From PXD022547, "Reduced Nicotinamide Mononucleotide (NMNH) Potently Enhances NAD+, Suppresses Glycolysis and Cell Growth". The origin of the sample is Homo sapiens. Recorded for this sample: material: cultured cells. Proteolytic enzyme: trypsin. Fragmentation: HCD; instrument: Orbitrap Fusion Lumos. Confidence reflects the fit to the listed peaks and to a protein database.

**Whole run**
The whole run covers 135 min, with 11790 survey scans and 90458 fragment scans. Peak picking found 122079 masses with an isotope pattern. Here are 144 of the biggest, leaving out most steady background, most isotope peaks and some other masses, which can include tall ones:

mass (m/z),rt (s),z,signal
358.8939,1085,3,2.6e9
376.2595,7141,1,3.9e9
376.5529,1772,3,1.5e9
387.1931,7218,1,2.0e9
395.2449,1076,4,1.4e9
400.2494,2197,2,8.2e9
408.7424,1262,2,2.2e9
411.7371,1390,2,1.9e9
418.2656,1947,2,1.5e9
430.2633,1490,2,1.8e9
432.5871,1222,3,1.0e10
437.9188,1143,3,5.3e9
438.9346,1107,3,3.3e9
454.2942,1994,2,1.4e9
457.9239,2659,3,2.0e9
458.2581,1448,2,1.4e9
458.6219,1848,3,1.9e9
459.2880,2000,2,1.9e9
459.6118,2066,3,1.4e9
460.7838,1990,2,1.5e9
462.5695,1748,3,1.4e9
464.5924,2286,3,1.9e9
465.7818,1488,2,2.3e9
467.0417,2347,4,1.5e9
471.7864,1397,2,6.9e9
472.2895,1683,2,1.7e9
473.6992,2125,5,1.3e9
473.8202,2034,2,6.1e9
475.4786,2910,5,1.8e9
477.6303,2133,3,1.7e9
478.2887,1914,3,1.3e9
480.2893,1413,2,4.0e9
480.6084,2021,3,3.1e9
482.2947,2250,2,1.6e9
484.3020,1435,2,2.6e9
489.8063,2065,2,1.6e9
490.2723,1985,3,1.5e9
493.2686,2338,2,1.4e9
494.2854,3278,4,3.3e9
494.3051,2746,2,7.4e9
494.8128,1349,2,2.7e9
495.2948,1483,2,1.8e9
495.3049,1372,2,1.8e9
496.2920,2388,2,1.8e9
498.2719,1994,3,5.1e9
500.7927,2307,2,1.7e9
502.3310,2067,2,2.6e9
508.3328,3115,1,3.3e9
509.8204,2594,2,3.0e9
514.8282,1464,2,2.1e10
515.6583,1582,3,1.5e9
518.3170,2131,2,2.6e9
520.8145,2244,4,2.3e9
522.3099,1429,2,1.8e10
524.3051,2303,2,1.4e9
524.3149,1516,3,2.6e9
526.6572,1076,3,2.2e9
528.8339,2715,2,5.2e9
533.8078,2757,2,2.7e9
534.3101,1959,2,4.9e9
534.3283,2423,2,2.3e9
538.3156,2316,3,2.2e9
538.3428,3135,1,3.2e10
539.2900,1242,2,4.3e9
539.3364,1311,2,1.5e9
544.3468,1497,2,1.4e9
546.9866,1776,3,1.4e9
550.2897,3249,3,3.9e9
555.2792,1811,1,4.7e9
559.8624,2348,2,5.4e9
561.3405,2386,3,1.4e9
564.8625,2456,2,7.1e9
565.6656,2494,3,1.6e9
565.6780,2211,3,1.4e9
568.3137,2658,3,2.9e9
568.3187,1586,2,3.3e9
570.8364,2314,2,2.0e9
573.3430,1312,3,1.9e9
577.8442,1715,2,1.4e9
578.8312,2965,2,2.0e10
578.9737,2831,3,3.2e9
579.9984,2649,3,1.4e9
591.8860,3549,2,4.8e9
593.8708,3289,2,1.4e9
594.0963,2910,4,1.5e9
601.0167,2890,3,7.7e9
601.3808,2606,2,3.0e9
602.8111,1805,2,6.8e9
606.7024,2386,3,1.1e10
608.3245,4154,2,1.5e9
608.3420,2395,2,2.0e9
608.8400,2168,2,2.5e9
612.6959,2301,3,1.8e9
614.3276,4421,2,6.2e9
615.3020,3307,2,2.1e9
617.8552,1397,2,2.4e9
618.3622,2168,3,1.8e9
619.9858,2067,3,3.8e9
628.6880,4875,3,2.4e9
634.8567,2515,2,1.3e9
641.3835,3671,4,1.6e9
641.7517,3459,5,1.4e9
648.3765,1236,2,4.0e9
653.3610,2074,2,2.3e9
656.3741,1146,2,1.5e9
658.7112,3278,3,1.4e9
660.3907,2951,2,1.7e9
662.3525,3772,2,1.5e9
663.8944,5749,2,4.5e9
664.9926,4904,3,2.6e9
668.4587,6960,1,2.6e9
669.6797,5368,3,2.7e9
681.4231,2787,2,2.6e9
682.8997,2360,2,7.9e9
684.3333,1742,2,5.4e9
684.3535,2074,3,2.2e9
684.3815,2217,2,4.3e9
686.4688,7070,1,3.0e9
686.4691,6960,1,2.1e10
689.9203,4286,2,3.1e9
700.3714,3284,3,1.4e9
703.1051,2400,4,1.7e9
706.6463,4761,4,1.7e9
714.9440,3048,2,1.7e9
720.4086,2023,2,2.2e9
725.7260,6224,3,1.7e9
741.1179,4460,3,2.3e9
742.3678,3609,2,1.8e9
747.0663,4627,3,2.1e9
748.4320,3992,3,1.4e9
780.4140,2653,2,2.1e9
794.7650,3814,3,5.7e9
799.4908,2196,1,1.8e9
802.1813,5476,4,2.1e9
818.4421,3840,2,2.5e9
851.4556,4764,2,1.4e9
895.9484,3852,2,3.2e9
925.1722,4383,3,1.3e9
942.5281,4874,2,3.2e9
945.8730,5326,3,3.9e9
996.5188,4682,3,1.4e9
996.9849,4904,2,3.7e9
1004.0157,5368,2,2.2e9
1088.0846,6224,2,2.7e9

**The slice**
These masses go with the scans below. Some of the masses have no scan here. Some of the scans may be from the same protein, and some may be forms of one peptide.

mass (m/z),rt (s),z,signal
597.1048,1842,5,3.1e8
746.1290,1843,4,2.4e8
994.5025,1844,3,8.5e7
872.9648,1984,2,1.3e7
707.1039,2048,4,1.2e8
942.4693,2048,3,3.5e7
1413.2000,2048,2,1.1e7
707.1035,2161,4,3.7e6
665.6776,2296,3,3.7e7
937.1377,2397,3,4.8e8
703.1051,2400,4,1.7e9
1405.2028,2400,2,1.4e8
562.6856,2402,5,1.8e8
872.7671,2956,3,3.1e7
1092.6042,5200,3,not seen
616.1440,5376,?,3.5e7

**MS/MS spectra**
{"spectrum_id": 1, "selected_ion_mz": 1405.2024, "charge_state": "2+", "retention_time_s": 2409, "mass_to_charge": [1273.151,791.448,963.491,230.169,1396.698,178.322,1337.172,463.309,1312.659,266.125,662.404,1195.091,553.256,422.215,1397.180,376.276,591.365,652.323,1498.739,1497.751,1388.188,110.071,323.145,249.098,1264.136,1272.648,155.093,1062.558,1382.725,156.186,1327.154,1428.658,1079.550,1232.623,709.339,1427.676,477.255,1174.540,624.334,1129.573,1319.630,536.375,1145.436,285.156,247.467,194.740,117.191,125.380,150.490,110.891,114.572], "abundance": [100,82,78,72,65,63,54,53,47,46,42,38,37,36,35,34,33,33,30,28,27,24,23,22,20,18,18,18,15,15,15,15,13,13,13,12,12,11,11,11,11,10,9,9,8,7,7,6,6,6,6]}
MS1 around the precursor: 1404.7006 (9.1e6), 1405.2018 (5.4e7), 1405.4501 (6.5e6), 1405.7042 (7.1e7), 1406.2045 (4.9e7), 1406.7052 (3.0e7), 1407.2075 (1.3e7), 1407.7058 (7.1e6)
Leading candidate: HQGVMVGMGQK[+229.1629]DSYVGDEAQSK[+229.1629]
Confidence: 0.99
Labelled peaks: 110.07 is imm(H); 230.17 is whole tag; 249.10 is b2-17; 266.13 is b2; 285.16 is QGV internal; 323.15 is b3; 376.28 is y1; 422.22 is b4; 463.31 is y2; 553.26 is b5; 591.37 is y3; 652.32 is b6; 662.40 is y4; 709.34 is b7; 791.45 is y5; 963.49 is y7; 1062.56 is y8; 1079.55 is y16^2; 1264.14 is y20-17^2; 1272.65 is y20^2; 1312.66 is y10; 1382.73 is b11; 1396.70 is p-17^2; 1427.68 is y11; 1497.75 is b12

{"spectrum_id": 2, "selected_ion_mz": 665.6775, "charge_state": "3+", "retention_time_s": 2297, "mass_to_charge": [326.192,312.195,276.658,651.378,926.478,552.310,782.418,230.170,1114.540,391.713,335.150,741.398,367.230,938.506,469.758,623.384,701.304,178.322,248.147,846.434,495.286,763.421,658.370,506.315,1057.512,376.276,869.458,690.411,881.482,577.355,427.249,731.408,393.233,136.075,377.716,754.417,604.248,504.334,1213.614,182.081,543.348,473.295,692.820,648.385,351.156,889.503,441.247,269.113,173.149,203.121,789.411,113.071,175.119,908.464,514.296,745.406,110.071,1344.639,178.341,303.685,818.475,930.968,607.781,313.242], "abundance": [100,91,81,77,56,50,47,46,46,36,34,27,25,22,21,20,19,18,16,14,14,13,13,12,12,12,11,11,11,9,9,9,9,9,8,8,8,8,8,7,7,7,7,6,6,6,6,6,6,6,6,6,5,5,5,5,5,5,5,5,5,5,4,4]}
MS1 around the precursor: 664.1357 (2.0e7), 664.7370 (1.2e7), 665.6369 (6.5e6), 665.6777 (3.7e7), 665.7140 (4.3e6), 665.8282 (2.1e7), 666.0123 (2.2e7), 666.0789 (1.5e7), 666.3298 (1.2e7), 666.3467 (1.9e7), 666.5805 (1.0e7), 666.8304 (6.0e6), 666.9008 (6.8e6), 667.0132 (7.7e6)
Leading candidate: [+229.1629]-HQGVMVGMGQK[+229.1629]DSY
Confidence: 0.99
Labelled peaks: 110.07 is imm(H); 136.08 is imm(Y); 182.08 is y1; 230.17 is whole tag; 248.15 is b2^2; 269.11 is y2; 276.66 is b3^2; 326.19 is b4^2; 367.23 is b1; 391.71 is b5^2; 441.25 is b6^2; 469.76 is b7^2; 473.30 is K[+229.1629]D internal; 495.29 is b2; 543.35 is GQK[+229.1629] internal; 552.31 is b3; 623.38 is a4; 651.38 is b4; 658.37 is GQK[+229.1629]D internal; 741.40 is y4; 782.42 is b5; 869.46 is y5; 881.48 is b6; 908.46 is y6-18; 926.48 is y6; 938.51 is b7; 1057.51 is y7; 1114.54 is y8; 1213.61 is y9; 1344.64 is y10

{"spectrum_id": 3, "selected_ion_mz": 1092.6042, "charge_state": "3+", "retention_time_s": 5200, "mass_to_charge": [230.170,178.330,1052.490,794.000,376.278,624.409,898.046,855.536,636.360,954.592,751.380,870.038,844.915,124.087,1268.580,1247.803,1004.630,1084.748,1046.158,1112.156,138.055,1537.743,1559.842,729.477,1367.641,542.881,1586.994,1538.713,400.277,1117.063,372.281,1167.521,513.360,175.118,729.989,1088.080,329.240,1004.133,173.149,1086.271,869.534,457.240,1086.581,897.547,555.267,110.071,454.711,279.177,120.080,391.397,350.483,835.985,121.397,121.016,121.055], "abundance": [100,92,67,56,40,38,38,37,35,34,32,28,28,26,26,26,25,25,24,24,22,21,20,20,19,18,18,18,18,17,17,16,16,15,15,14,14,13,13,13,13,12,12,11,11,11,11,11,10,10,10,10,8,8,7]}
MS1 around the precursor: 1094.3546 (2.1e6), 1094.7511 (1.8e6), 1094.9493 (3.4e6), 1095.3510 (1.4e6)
Leading candidate: [+229.1629]-GILTLK[+229.1629]YPIEH[+15.9949]GIVTNWDDMEK[+229.1629]
Confidence: 0.60
Also possible: [+229.1629]-GILTLK[+229.1629]YPIEHGIVTNW[+15.9949]DDMEK[+229.1629] (0.30)
The peaks do not settle the modification site.
Labelled peaks for the first candidate: 110.07 is imm(H); 230.17 is whole tag; 372.28 is a2; 376.28 is y1; 400.28 is b2; 513.36 is b3; 542.88 is b6^2; 624.41 is b7^2; 636.36 is y3; 729.48 is b9^2; 751.38 is y4; 794.00 is b10^2; 1052.49 is y6; 1084.75 is b6; 1247.80 is b7; 1586.99 is b10

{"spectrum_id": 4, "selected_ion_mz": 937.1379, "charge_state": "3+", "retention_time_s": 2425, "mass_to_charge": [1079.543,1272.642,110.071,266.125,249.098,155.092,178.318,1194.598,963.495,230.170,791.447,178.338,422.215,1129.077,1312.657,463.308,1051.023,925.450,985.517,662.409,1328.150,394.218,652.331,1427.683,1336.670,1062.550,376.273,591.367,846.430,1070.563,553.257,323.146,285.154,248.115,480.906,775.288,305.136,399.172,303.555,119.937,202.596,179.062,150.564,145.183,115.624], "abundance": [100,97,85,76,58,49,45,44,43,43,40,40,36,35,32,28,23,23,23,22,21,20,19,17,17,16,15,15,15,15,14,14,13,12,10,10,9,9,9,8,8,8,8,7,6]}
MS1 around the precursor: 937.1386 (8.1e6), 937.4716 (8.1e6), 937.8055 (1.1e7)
Same neutral mass as scan 1, in a different charge state and at about the same time. Recurring here: that scan's y4, y5, y7, y8, y10, y11, y16^2 and y20^2.
Leading candidate: HQGVMVGMGQK[+229.1629]DSYVGDEAQSK[+229.1629]
Confidence: 0.99
Labelled peaks: 110.07 is imm(H); 230.17 is whole tag; 248.12 is b2-18; 249.10 is b2-17; 266.13 is b2; 285.15 is QGV internal; 305.14 is b3-18; 323.15 is b3; 376.27 is y1; 394.22 is a4; 422.22 is b4; 463.31 is y2; 553.26 is b5; 591.37 is y3; 652.33 is b6; 662.41 is y4; 791.45 is y5; 963.50 is y7; 985.52 is y14^2; 1051.02 is y15^2; 1062.55 is y8; 1079.54 is y16^2; 1129.08 is y17^2; 1194.60 is y18^2; 1272.64 is y20^2; 1312.66 is y10; 1328.15 is y21-17^2; 1336.67 is y21^2; 1427.68 is y11

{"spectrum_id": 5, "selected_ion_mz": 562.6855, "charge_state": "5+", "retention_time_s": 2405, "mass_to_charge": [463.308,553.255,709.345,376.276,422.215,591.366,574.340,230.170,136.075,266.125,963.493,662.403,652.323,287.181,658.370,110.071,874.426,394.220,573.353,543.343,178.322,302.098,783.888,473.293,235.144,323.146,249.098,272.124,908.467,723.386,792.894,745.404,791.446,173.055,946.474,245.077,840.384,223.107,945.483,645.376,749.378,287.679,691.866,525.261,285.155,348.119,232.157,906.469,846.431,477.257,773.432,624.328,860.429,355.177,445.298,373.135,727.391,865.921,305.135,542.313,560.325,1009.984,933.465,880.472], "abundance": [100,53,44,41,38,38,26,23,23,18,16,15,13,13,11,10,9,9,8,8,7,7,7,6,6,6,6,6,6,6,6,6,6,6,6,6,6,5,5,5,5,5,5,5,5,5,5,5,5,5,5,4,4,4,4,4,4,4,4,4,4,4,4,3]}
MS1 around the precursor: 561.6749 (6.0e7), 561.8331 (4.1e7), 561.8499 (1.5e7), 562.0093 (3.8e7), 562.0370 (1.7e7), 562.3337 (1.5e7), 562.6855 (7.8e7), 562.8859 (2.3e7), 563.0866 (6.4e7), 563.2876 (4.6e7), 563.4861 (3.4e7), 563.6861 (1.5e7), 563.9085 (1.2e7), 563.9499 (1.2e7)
The same neutral mass as scan 4, in a different charge state and at about the same time. The peaks in common include that scan's b5, b6, y1, y2, y3, y4, y5 and y7.
Leading candidate: HQGVMVGMGQK[+229.1629]DSYVGDEAQSK[+229.1629]
Confidence: 0.99
Labelled peaks: 110.07 is imm(H); 136.08 is imm(Y); 173.06 is GD internal; 230.17 is whole tag; 232.16 is y2^2; 245.08 is DE internal; 249.10 is b2-17; 266.13 is b2; 272.12 is VGD internal; 285.16 is QGV internal; 287.18 is y3-18^2; 302.10 is GDE internal; 305.14 is b3-18; 323.15 is b3; 355.18 is b7^2; 373.14 is GDEA internal; 376.28 is y1; 394.22 is a4; 422.22 is b4; 445.30 is y2-18; 463.31 is y2; 473.29 is K[+229.1629]D internal; 525.26 is a5; 542.31 is K[+229.1629]DS-18 internal; 543.34 is GQK[+229.1629] internal; 553.26 is b5; 560.33 is K[+229.1629]DS internal; 573.35 is y3-18; 574.34 is y3-17; 591.37 is y3; 624.33 is a6; 645.38 is y4-17; 652.32 is b6; 658.37 is GQK[+229.1629]D internal; 662.40 is y4; 691.87 is b11^2; 709.35 is b7; 723.39 is K[+229.1629]DSY internal; 749.38 is b12^2; 773.43 is y5-18; 783.89 is b13-18^2; 791.45 is y5; 792.89 is b13^2; 840.38 is b8; 865.92 is b14-17^2; 874.43 is b14^2; 906.47 is y6; 945.48 is y7-18; 946.47 is y7-17; 963.49 is y7; 1009.98 is b17^2

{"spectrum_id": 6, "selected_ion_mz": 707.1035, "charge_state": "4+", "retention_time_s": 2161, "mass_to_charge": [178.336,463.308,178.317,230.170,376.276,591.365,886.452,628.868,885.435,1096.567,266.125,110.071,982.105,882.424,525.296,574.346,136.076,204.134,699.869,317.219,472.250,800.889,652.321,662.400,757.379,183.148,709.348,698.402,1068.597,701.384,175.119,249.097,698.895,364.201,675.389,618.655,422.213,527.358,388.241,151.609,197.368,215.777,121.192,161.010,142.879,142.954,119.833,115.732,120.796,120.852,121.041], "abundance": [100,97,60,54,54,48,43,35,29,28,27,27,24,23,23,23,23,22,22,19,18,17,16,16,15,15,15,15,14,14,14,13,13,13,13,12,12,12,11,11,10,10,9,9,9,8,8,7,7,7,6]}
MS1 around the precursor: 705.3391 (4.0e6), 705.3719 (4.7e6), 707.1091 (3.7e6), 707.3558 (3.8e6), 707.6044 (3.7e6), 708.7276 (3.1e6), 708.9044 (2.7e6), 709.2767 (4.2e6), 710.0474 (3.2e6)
Against scan 4, the neutral mass is about 15.99 Da heavier. Recurring here: scan 4's b2, b4, b6, y1, y2, y3 and y4.
Leading candidate: HQGVMVGM[+15.9949]GQK[+229.1629]DSYVGDEAQSK[+229.1629]
Confidence: 0.98
Labelled peaks: 110.07 is imm(H); 136.08 is imm(Y); 230.17 is whole tag; 249.10 is b2-17; 266.13 is b2; 376.28 is y1; 422.21 is b4; 463.31 is y2; 574.35 is y3-17; 591.37 is y3; 652.32 is b6; 662.40 is y4; 699.87 is b11^2; 709.35 is b7; 757.38 is b12^2; 800.89 is b13^2; 882.42 is b14^2

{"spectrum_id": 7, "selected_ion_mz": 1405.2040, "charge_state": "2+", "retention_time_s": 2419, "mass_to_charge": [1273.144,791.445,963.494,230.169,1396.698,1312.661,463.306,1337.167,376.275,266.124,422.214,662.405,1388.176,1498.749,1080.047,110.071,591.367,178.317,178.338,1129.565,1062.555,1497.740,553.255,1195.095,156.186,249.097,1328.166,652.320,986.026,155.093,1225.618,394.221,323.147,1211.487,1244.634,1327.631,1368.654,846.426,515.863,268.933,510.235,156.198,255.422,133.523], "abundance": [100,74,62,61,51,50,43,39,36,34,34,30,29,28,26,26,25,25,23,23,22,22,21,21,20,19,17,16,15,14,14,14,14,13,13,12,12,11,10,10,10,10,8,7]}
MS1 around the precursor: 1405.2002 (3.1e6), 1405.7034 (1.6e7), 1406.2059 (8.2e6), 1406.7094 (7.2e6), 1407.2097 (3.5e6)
Same neutral mass as scan 4, in a different charge state and at about the same time. The peaks in common include that scan's y1, y2, y3, y4, y5, y7, y8 and y10.
Leading candidate: HQGVMVGMGQK[+229.1629]DSYVGDEAQSK[+229.1629]
Confidence: 0.99
Labelled peaks: 110.07 is imm(H); 230.17 is whole tag; 249.10 is b2-17; 266.12 is b2; 323.15 is b3; 376.28 is y1; 394.22 is a4; 422.21 is b4; 463.31 is y2; 553.26 is b5; 591.37 is y3; 652.32 is b6; 662.41 is y4; 791.45 is y5; 963.49 is y7; 1062.56 is y8; 1225.62 is y9; 1312.66 is y10; 1328.17 is y21-17^2; 1396.70 is p-17^2; 1497.74 is b12; 1498.75 is b12+i

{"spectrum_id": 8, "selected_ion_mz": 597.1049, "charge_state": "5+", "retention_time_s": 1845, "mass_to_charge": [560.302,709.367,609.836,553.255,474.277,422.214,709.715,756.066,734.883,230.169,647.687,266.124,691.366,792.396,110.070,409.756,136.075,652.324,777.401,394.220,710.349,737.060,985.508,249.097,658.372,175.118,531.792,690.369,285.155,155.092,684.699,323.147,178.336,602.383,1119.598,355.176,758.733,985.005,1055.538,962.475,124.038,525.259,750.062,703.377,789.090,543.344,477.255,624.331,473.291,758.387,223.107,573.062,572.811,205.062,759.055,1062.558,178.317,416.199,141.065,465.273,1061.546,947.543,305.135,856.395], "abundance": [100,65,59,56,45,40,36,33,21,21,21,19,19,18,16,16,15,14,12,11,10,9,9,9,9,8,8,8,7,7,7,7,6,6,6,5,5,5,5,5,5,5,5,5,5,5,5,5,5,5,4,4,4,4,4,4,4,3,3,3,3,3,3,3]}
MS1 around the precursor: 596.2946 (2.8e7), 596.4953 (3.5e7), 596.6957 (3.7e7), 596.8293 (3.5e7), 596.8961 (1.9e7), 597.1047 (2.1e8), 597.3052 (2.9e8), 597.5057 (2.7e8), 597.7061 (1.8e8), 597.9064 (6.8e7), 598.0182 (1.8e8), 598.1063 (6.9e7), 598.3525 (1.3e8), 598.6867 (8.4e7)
Against scan 6, this peptide measures about 156.10 Da heavier. Shared peaks include that scan's b2, b4 and b6.
Leading candidate: HQGVMVGM[+15.9949]GQK[+229.1629]DSYVGDEAQSK[+229.1629]R
Confidence: 0.99
Labelled peaks: 110.07 is imm(H); 136.08 is imm(Y); 175.12 is y1; 205.06 is GM[+15.9949] internal; 230.17 is whole tag; 249.10 is b2-17; 266.12 is b2; 285.16 is QGV internal; 305.14 is b3-18; 323.15 is b3; 355.18 is b7^2; 394.22 is a4; 409.76 is y5^2; 416.20 is QGVM internal; 422.21 is b4; 465.27 is y6-18^2; 473.29 is K[+229.1629]D internal; 474.28 is y6^2; 525.26 is a5; 531.79 is y7^2; 543.34 is GQK[+229.1629] internal; 553.26 is b5; 560.30 is y8^2; 602.38 is y3-17; 609.84 is y9^2; 624.33 is a6; 647.69 is y13^3; 652.32 is b6; 658.37 is GQK[+229.1629]D internal; 690.37 is y14^3; 691.37 is y10^2; 734.88 is y11^2; 758.39 is y16^3; 777.40 is y17^3; 792.40 is y12^2; 947.54 is y6; 1119.60 is y8

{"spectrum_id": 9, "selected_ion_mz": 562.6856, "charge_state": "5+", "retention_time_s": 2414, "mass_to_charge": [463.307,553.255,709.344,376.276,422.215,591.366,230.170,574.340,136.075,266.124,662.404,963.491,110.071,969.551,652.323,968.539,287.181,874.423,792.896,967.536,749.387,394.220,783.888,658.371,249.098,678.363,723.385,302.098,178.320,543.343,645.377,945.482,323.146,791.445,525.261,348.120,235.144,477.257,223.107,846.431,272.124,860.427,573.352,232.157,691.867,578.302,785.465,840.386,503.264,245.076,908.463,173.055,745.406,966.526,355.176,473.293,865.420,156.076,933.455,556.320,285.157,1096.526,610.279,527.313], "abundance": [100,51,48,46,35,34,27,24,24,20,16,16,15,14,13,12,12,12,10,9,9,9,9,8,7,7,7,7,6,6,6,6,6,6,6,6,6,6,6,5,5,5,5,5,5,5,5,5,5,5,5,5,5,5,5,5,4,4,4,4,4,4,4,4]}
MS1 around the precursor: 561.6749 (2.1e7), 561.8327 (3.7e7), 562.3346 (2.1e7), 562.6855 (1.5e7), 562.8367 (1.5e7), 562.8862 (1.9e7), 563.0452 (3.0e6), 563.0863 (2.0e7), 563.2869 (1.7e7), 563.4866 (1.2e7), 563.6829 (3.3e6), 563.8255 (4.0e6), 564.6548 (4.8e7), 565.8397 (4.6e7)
The same neutral mass as scan 4, in a different charge state and at about the same time. Recurring here: scan 4's b5, b6, y1, y2, y3, y4, y5 and y7.
Leading candidate: HQGVMVGMGQK[+229.1629]DSYVGDEAQSK[+229.1629]
Confidence: 0.99
Labelled peaks: 110.07 is imm(H); 136.08 is imm(Y); 173.06 is GD internal; 230.17 is whole tag; 232.16 is y2^2; 245.08 is DE internal; 249.10 is b2-17; 266.12 is b2; 272.12 is VGD internal; 285.16 is QGV internal; 287.18 is y3-18^2; 302.10 is GDE internal; 323.15 is b3; 355.18 is b7^2; 376.28 is y1; 394.22 is a4; 422.22 is b4; 463.31 is y2; 473.29 is K[+229.1629]D internal; 525.26 is a5; 543.34 is GQK[+229.1629] internal; 553.26 is b5; 573.35 is y3-18; 574.34 is y3-17; 591.37 is y3; 645.38 is y4-17; 652.32 is b6; 658.37 is GQK[+229.1629]D internal; 662.40 is y4; 691.87 is b11^2; 709.34 is b7; 723.39 is K[+229.1629]DSY internal; 783.89 is b13-18^2; 791.45 is y5; 792.90 is b13^2; 840.39 is b8; 865.42 is b14-18^2; 874.42 is b14^2; 945.48 is y7-18; 963.49 is y7

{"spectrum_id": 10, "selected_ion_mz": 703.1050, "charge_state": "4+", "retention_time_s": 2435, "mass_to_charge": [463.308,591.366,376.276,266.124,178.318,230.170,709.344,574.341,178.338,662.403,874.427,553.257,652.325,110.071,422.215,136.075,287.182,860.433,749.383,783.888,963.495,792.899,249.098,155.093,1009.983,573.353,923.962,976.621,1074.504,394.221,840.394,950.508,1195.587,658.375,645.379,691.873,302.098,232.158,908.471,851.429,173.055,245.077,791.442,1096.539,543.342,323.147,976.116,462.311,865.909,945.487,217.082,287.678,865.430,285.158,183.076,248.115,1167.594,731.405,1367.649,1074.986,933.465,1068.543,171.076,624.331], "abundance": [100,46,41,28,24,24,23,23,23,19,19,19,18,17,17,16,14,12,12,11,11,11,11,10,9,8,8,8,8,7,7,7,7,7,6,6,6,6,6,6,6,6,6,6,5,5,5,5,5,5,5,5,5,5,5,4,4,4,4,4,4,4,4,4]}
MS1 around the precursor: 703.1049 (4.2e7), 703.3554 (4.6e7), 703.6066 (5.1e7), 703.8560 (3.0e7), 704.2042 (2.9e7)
Same neutral mass as scan 5, at another charge and at about the same time. The peaks in common include scan 5's b17^2, y1, y2, y2^2, y3, y4, y5 and y7.
Leading candidate: HQGVMVGMGQK[+229.1629]DSYVGDEAQSK[+229.1629]
Confidence: 0.99
Labelled peaks: 110.07 is imm(H); 136.08 is imm(Y); 173.06 is GD internal; 217.08 is DE-28 internal; 230.17 is whole tag; 232.16 is y2^2; 245.08 is DE internal; 248.12 is b2-18; 249.10 is b2-17; 266.12 is b2; 285.16 is QGV internal; 287.18 is y3-18^2; 287.68 is y3-17^2; 302.10 is GDE internal; 323.15 is b3; 376.28 is y1; 394.22 is a4; 422.22 is b4; 463.31 is y2; 543.34 is GQK[+229.1629] internal; 553.26 is b5; 573.35 is y3-18; 574.34 is y3-17; 591.37 is y3; 624.33 is a6; 645.38 is y4-17; 652.33 is b6; 658.38 is GQK[+229.1629]D internal; 662.40 is y4; 691.87 is b11^2; 709.34 is b7; 749.38 is b12^2; 783.89 is b13-18^2; 791.44 is y5; 792.90 is b13^2; 840.39 is b8; 865.43 is b14-18^2; 865.91 is b14-17^2; 874.43 is b14^2; 923.96 is b15^2; 945.49 is y7-18; 963.50 is y7; 1009.98 is b17^2; 1074.50 is b18^2

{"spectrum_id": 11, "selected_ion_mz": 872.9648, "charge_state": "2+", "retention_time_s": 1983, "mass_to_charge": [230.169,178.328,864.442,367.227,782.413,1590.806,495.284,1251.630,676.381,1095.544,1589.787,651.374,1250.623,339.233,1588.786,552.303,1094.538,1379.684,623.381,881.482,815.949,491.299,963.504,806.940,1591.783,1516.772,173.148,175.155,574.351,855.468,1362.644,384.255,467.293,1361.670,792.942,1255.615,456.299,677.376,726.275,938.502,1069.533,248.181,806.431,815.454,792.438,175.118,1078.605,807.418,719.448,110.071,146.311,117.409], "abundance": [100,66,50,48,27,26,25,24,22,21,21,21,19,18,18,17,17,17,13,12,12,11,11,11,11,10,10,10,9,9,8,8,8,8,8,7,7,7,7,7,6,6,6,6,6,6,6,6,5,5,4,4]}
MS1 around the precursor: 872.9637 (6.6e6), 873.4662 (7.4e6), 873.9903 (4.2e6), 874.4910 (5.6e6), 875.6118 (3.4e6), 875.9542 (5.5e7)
Relative to scan 2, the neutral mass is about 250.10 Da lighter. Shared peaks include scan 2's b1, b2, b3, b4, b5, b6 and b7. Moved by the same mass: that scan's y4 to 491.30 (y2 here), y6 to 676.38 (y4 here), y7 to 807.42 (y5 here), y8 to 864.44 (y6 here), y9 to 963.50 (y7 here).
Leading candidate: [+229.1629]-HQGVMVGMGQK[+229.1629]D
Confidence: 0.99
Labelled peaks: 110.07 is imm(H); 230.17 is whole tag; 339.23 is a1; 367.23 is b1; 467.29 is a2; 491.30 is y2; 495.28 is b2; 552.30 is b3; 623.38 is a4; 651.37 is b4; 676.38 is y4; 782.41 is b5; 807.42 is y5; 864.44 is y6; 881.48 is b6; 938.50 is b7; 963.50 is y7; 1069.53 is b8; 1094.54 is y8; 1095.54 is y8+i; 1250.62 is y10; 1251.63 is y10+i; 1361.67 is y11-17

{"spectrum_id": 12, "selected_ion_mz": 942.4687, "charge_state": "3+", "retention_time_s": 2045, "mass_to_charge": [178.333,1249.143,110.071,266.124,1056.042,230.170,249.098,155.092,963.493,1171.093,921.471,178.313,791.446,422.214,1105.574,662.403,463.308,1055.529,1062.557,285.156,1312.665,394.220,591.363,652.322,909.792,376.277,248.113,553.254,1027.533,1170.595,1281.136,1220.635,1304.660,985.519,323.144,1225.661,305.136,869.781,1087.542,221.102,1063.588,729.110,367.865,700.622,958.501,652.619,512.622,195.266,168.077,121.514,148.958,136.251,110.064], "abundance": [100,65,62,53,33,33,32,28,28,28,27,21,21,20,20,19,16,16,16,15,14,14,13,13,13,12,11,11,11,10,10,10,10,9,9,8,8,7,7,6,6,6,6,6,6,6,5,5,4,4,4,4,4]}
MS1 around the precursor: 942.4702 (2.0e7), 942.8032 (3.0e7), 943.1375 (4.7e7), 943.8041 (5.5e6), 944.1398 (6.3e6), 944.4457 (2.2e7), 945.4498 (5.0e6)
Same neutral mass as scan 6, in a different charge state, but 2 min earlier. The peaks in common include that scan's b2, b4, b6, y1, y2, y3 and y4.
Leading candidate: HQGVMVGM[+15.9949]GQK[+229.1629]DSYVGDEAQSK[+229.1629]
Confidence: 0.99
Labelled peaks: 110.07 is imm(H); 230.17 is whole tag; 248.11 is b2-18; 249.10 is b2-17; 266.12 is b2; 285.16 is QGV internal; 305.14 is b3-18; 323.14 is b3; 376.28 is y1; 394.22 is a4; 422.21 is b4; 463.31 is y2; 553.25 is b5; 591.36 is y3; 652.32 is b6; 662.40 is y4; 791.45 is y5; 963.49 is y7; 985.52 is y14^2; 1062.56 is y8; 1087.54 is y16^2; 1312.67 is y10

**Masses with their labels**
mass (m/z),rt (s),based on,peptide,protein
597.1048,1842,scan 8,HQGVMVGM[+15.9949]GQK[+229.1629]DSYVGDEAQSK[+229.1629]R,ACTG1 (or a close relative)
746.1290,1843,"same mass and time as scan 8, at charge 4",HQGVMVGM[+15.9949]GQK[+229.1629]DSYVGDEAQSK[+229.1629]R,ACTG1 (or a close relative)
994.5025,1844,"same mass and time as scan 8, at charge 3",HQGVMVGM[+15.9949]GQK[+229.1629]DSYVGDEAQSK[+229.1629]R,ACTG1 (or a close relative)
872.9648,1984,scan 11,[+229.1629]-HQGVMVGMGQK[+229.1629]D,ACTG1 (or a close relative)
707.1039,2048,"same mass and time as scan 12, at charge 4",HQGVMVGM[+15.9949]GQK[+229.1629]DSYVGDEAQSK[+229.1629],ACTG1 (or a close relative)
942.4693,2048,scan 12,HQGVMVGM[+15.9949]GQK[+229.1629]DSYVGDEAQSK[+229.1629],ACTG1 (or a close relative)
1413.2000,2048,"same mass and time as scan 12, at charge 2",HQGVMVGM[+15.9949]GQK[+229.1629]DSYVGDEAQSK[+229.1629],ACTG1 (or a close relative)
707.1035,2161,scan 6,HQGVMVGM[+15.9949]GQK[+229.1629]DSYVGDEAQSK[+229.1629],ACTG1 (or a close relative)
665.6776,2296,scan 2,[+229.1629]-HQGVMVGMGQK[+229.1629]DSY,ACTG1 (or a close relative)
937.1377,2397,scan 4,HQGVMVGMGQK[+229.1629]DSYVGDEAQSK[+229.1629],ACTG1 (or a close relative)
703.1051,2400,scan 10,HQGVMVGMGQK[+229.1629]DSYVGDEAQSK[+229.1629],ACTG1 (or a close relative)
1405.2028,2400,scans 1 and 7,HQGVMVGMGQK[+229.1629]DSYVGDEAQSK[+229.1629],ACTG1 (or a close relative)
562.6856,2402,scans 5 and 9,HQGVMVGMGQK[+229.1629]DSYVGDEAQSK[+229.1629],ACTG1 (or a close relative)
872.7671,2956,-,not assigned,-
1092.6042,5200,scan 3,[+229.1629]-GILTLK[+229.1629]YPIEH[+15.9949]GIVTNWDDMEK[+229.1629] (site uncertain),ACTG1 (or a close relative)
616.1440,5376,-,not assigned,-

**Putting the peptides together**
- Scans 1, 2, 3, 4, 5, 6, 7, 8, 9, 10, 11 and 12: 5 peptides of Actin, cytoplasmic 2 (ACTG1, P63261). These scans cover residues 40-84 of its 375 residues. Each could also come from a close relative.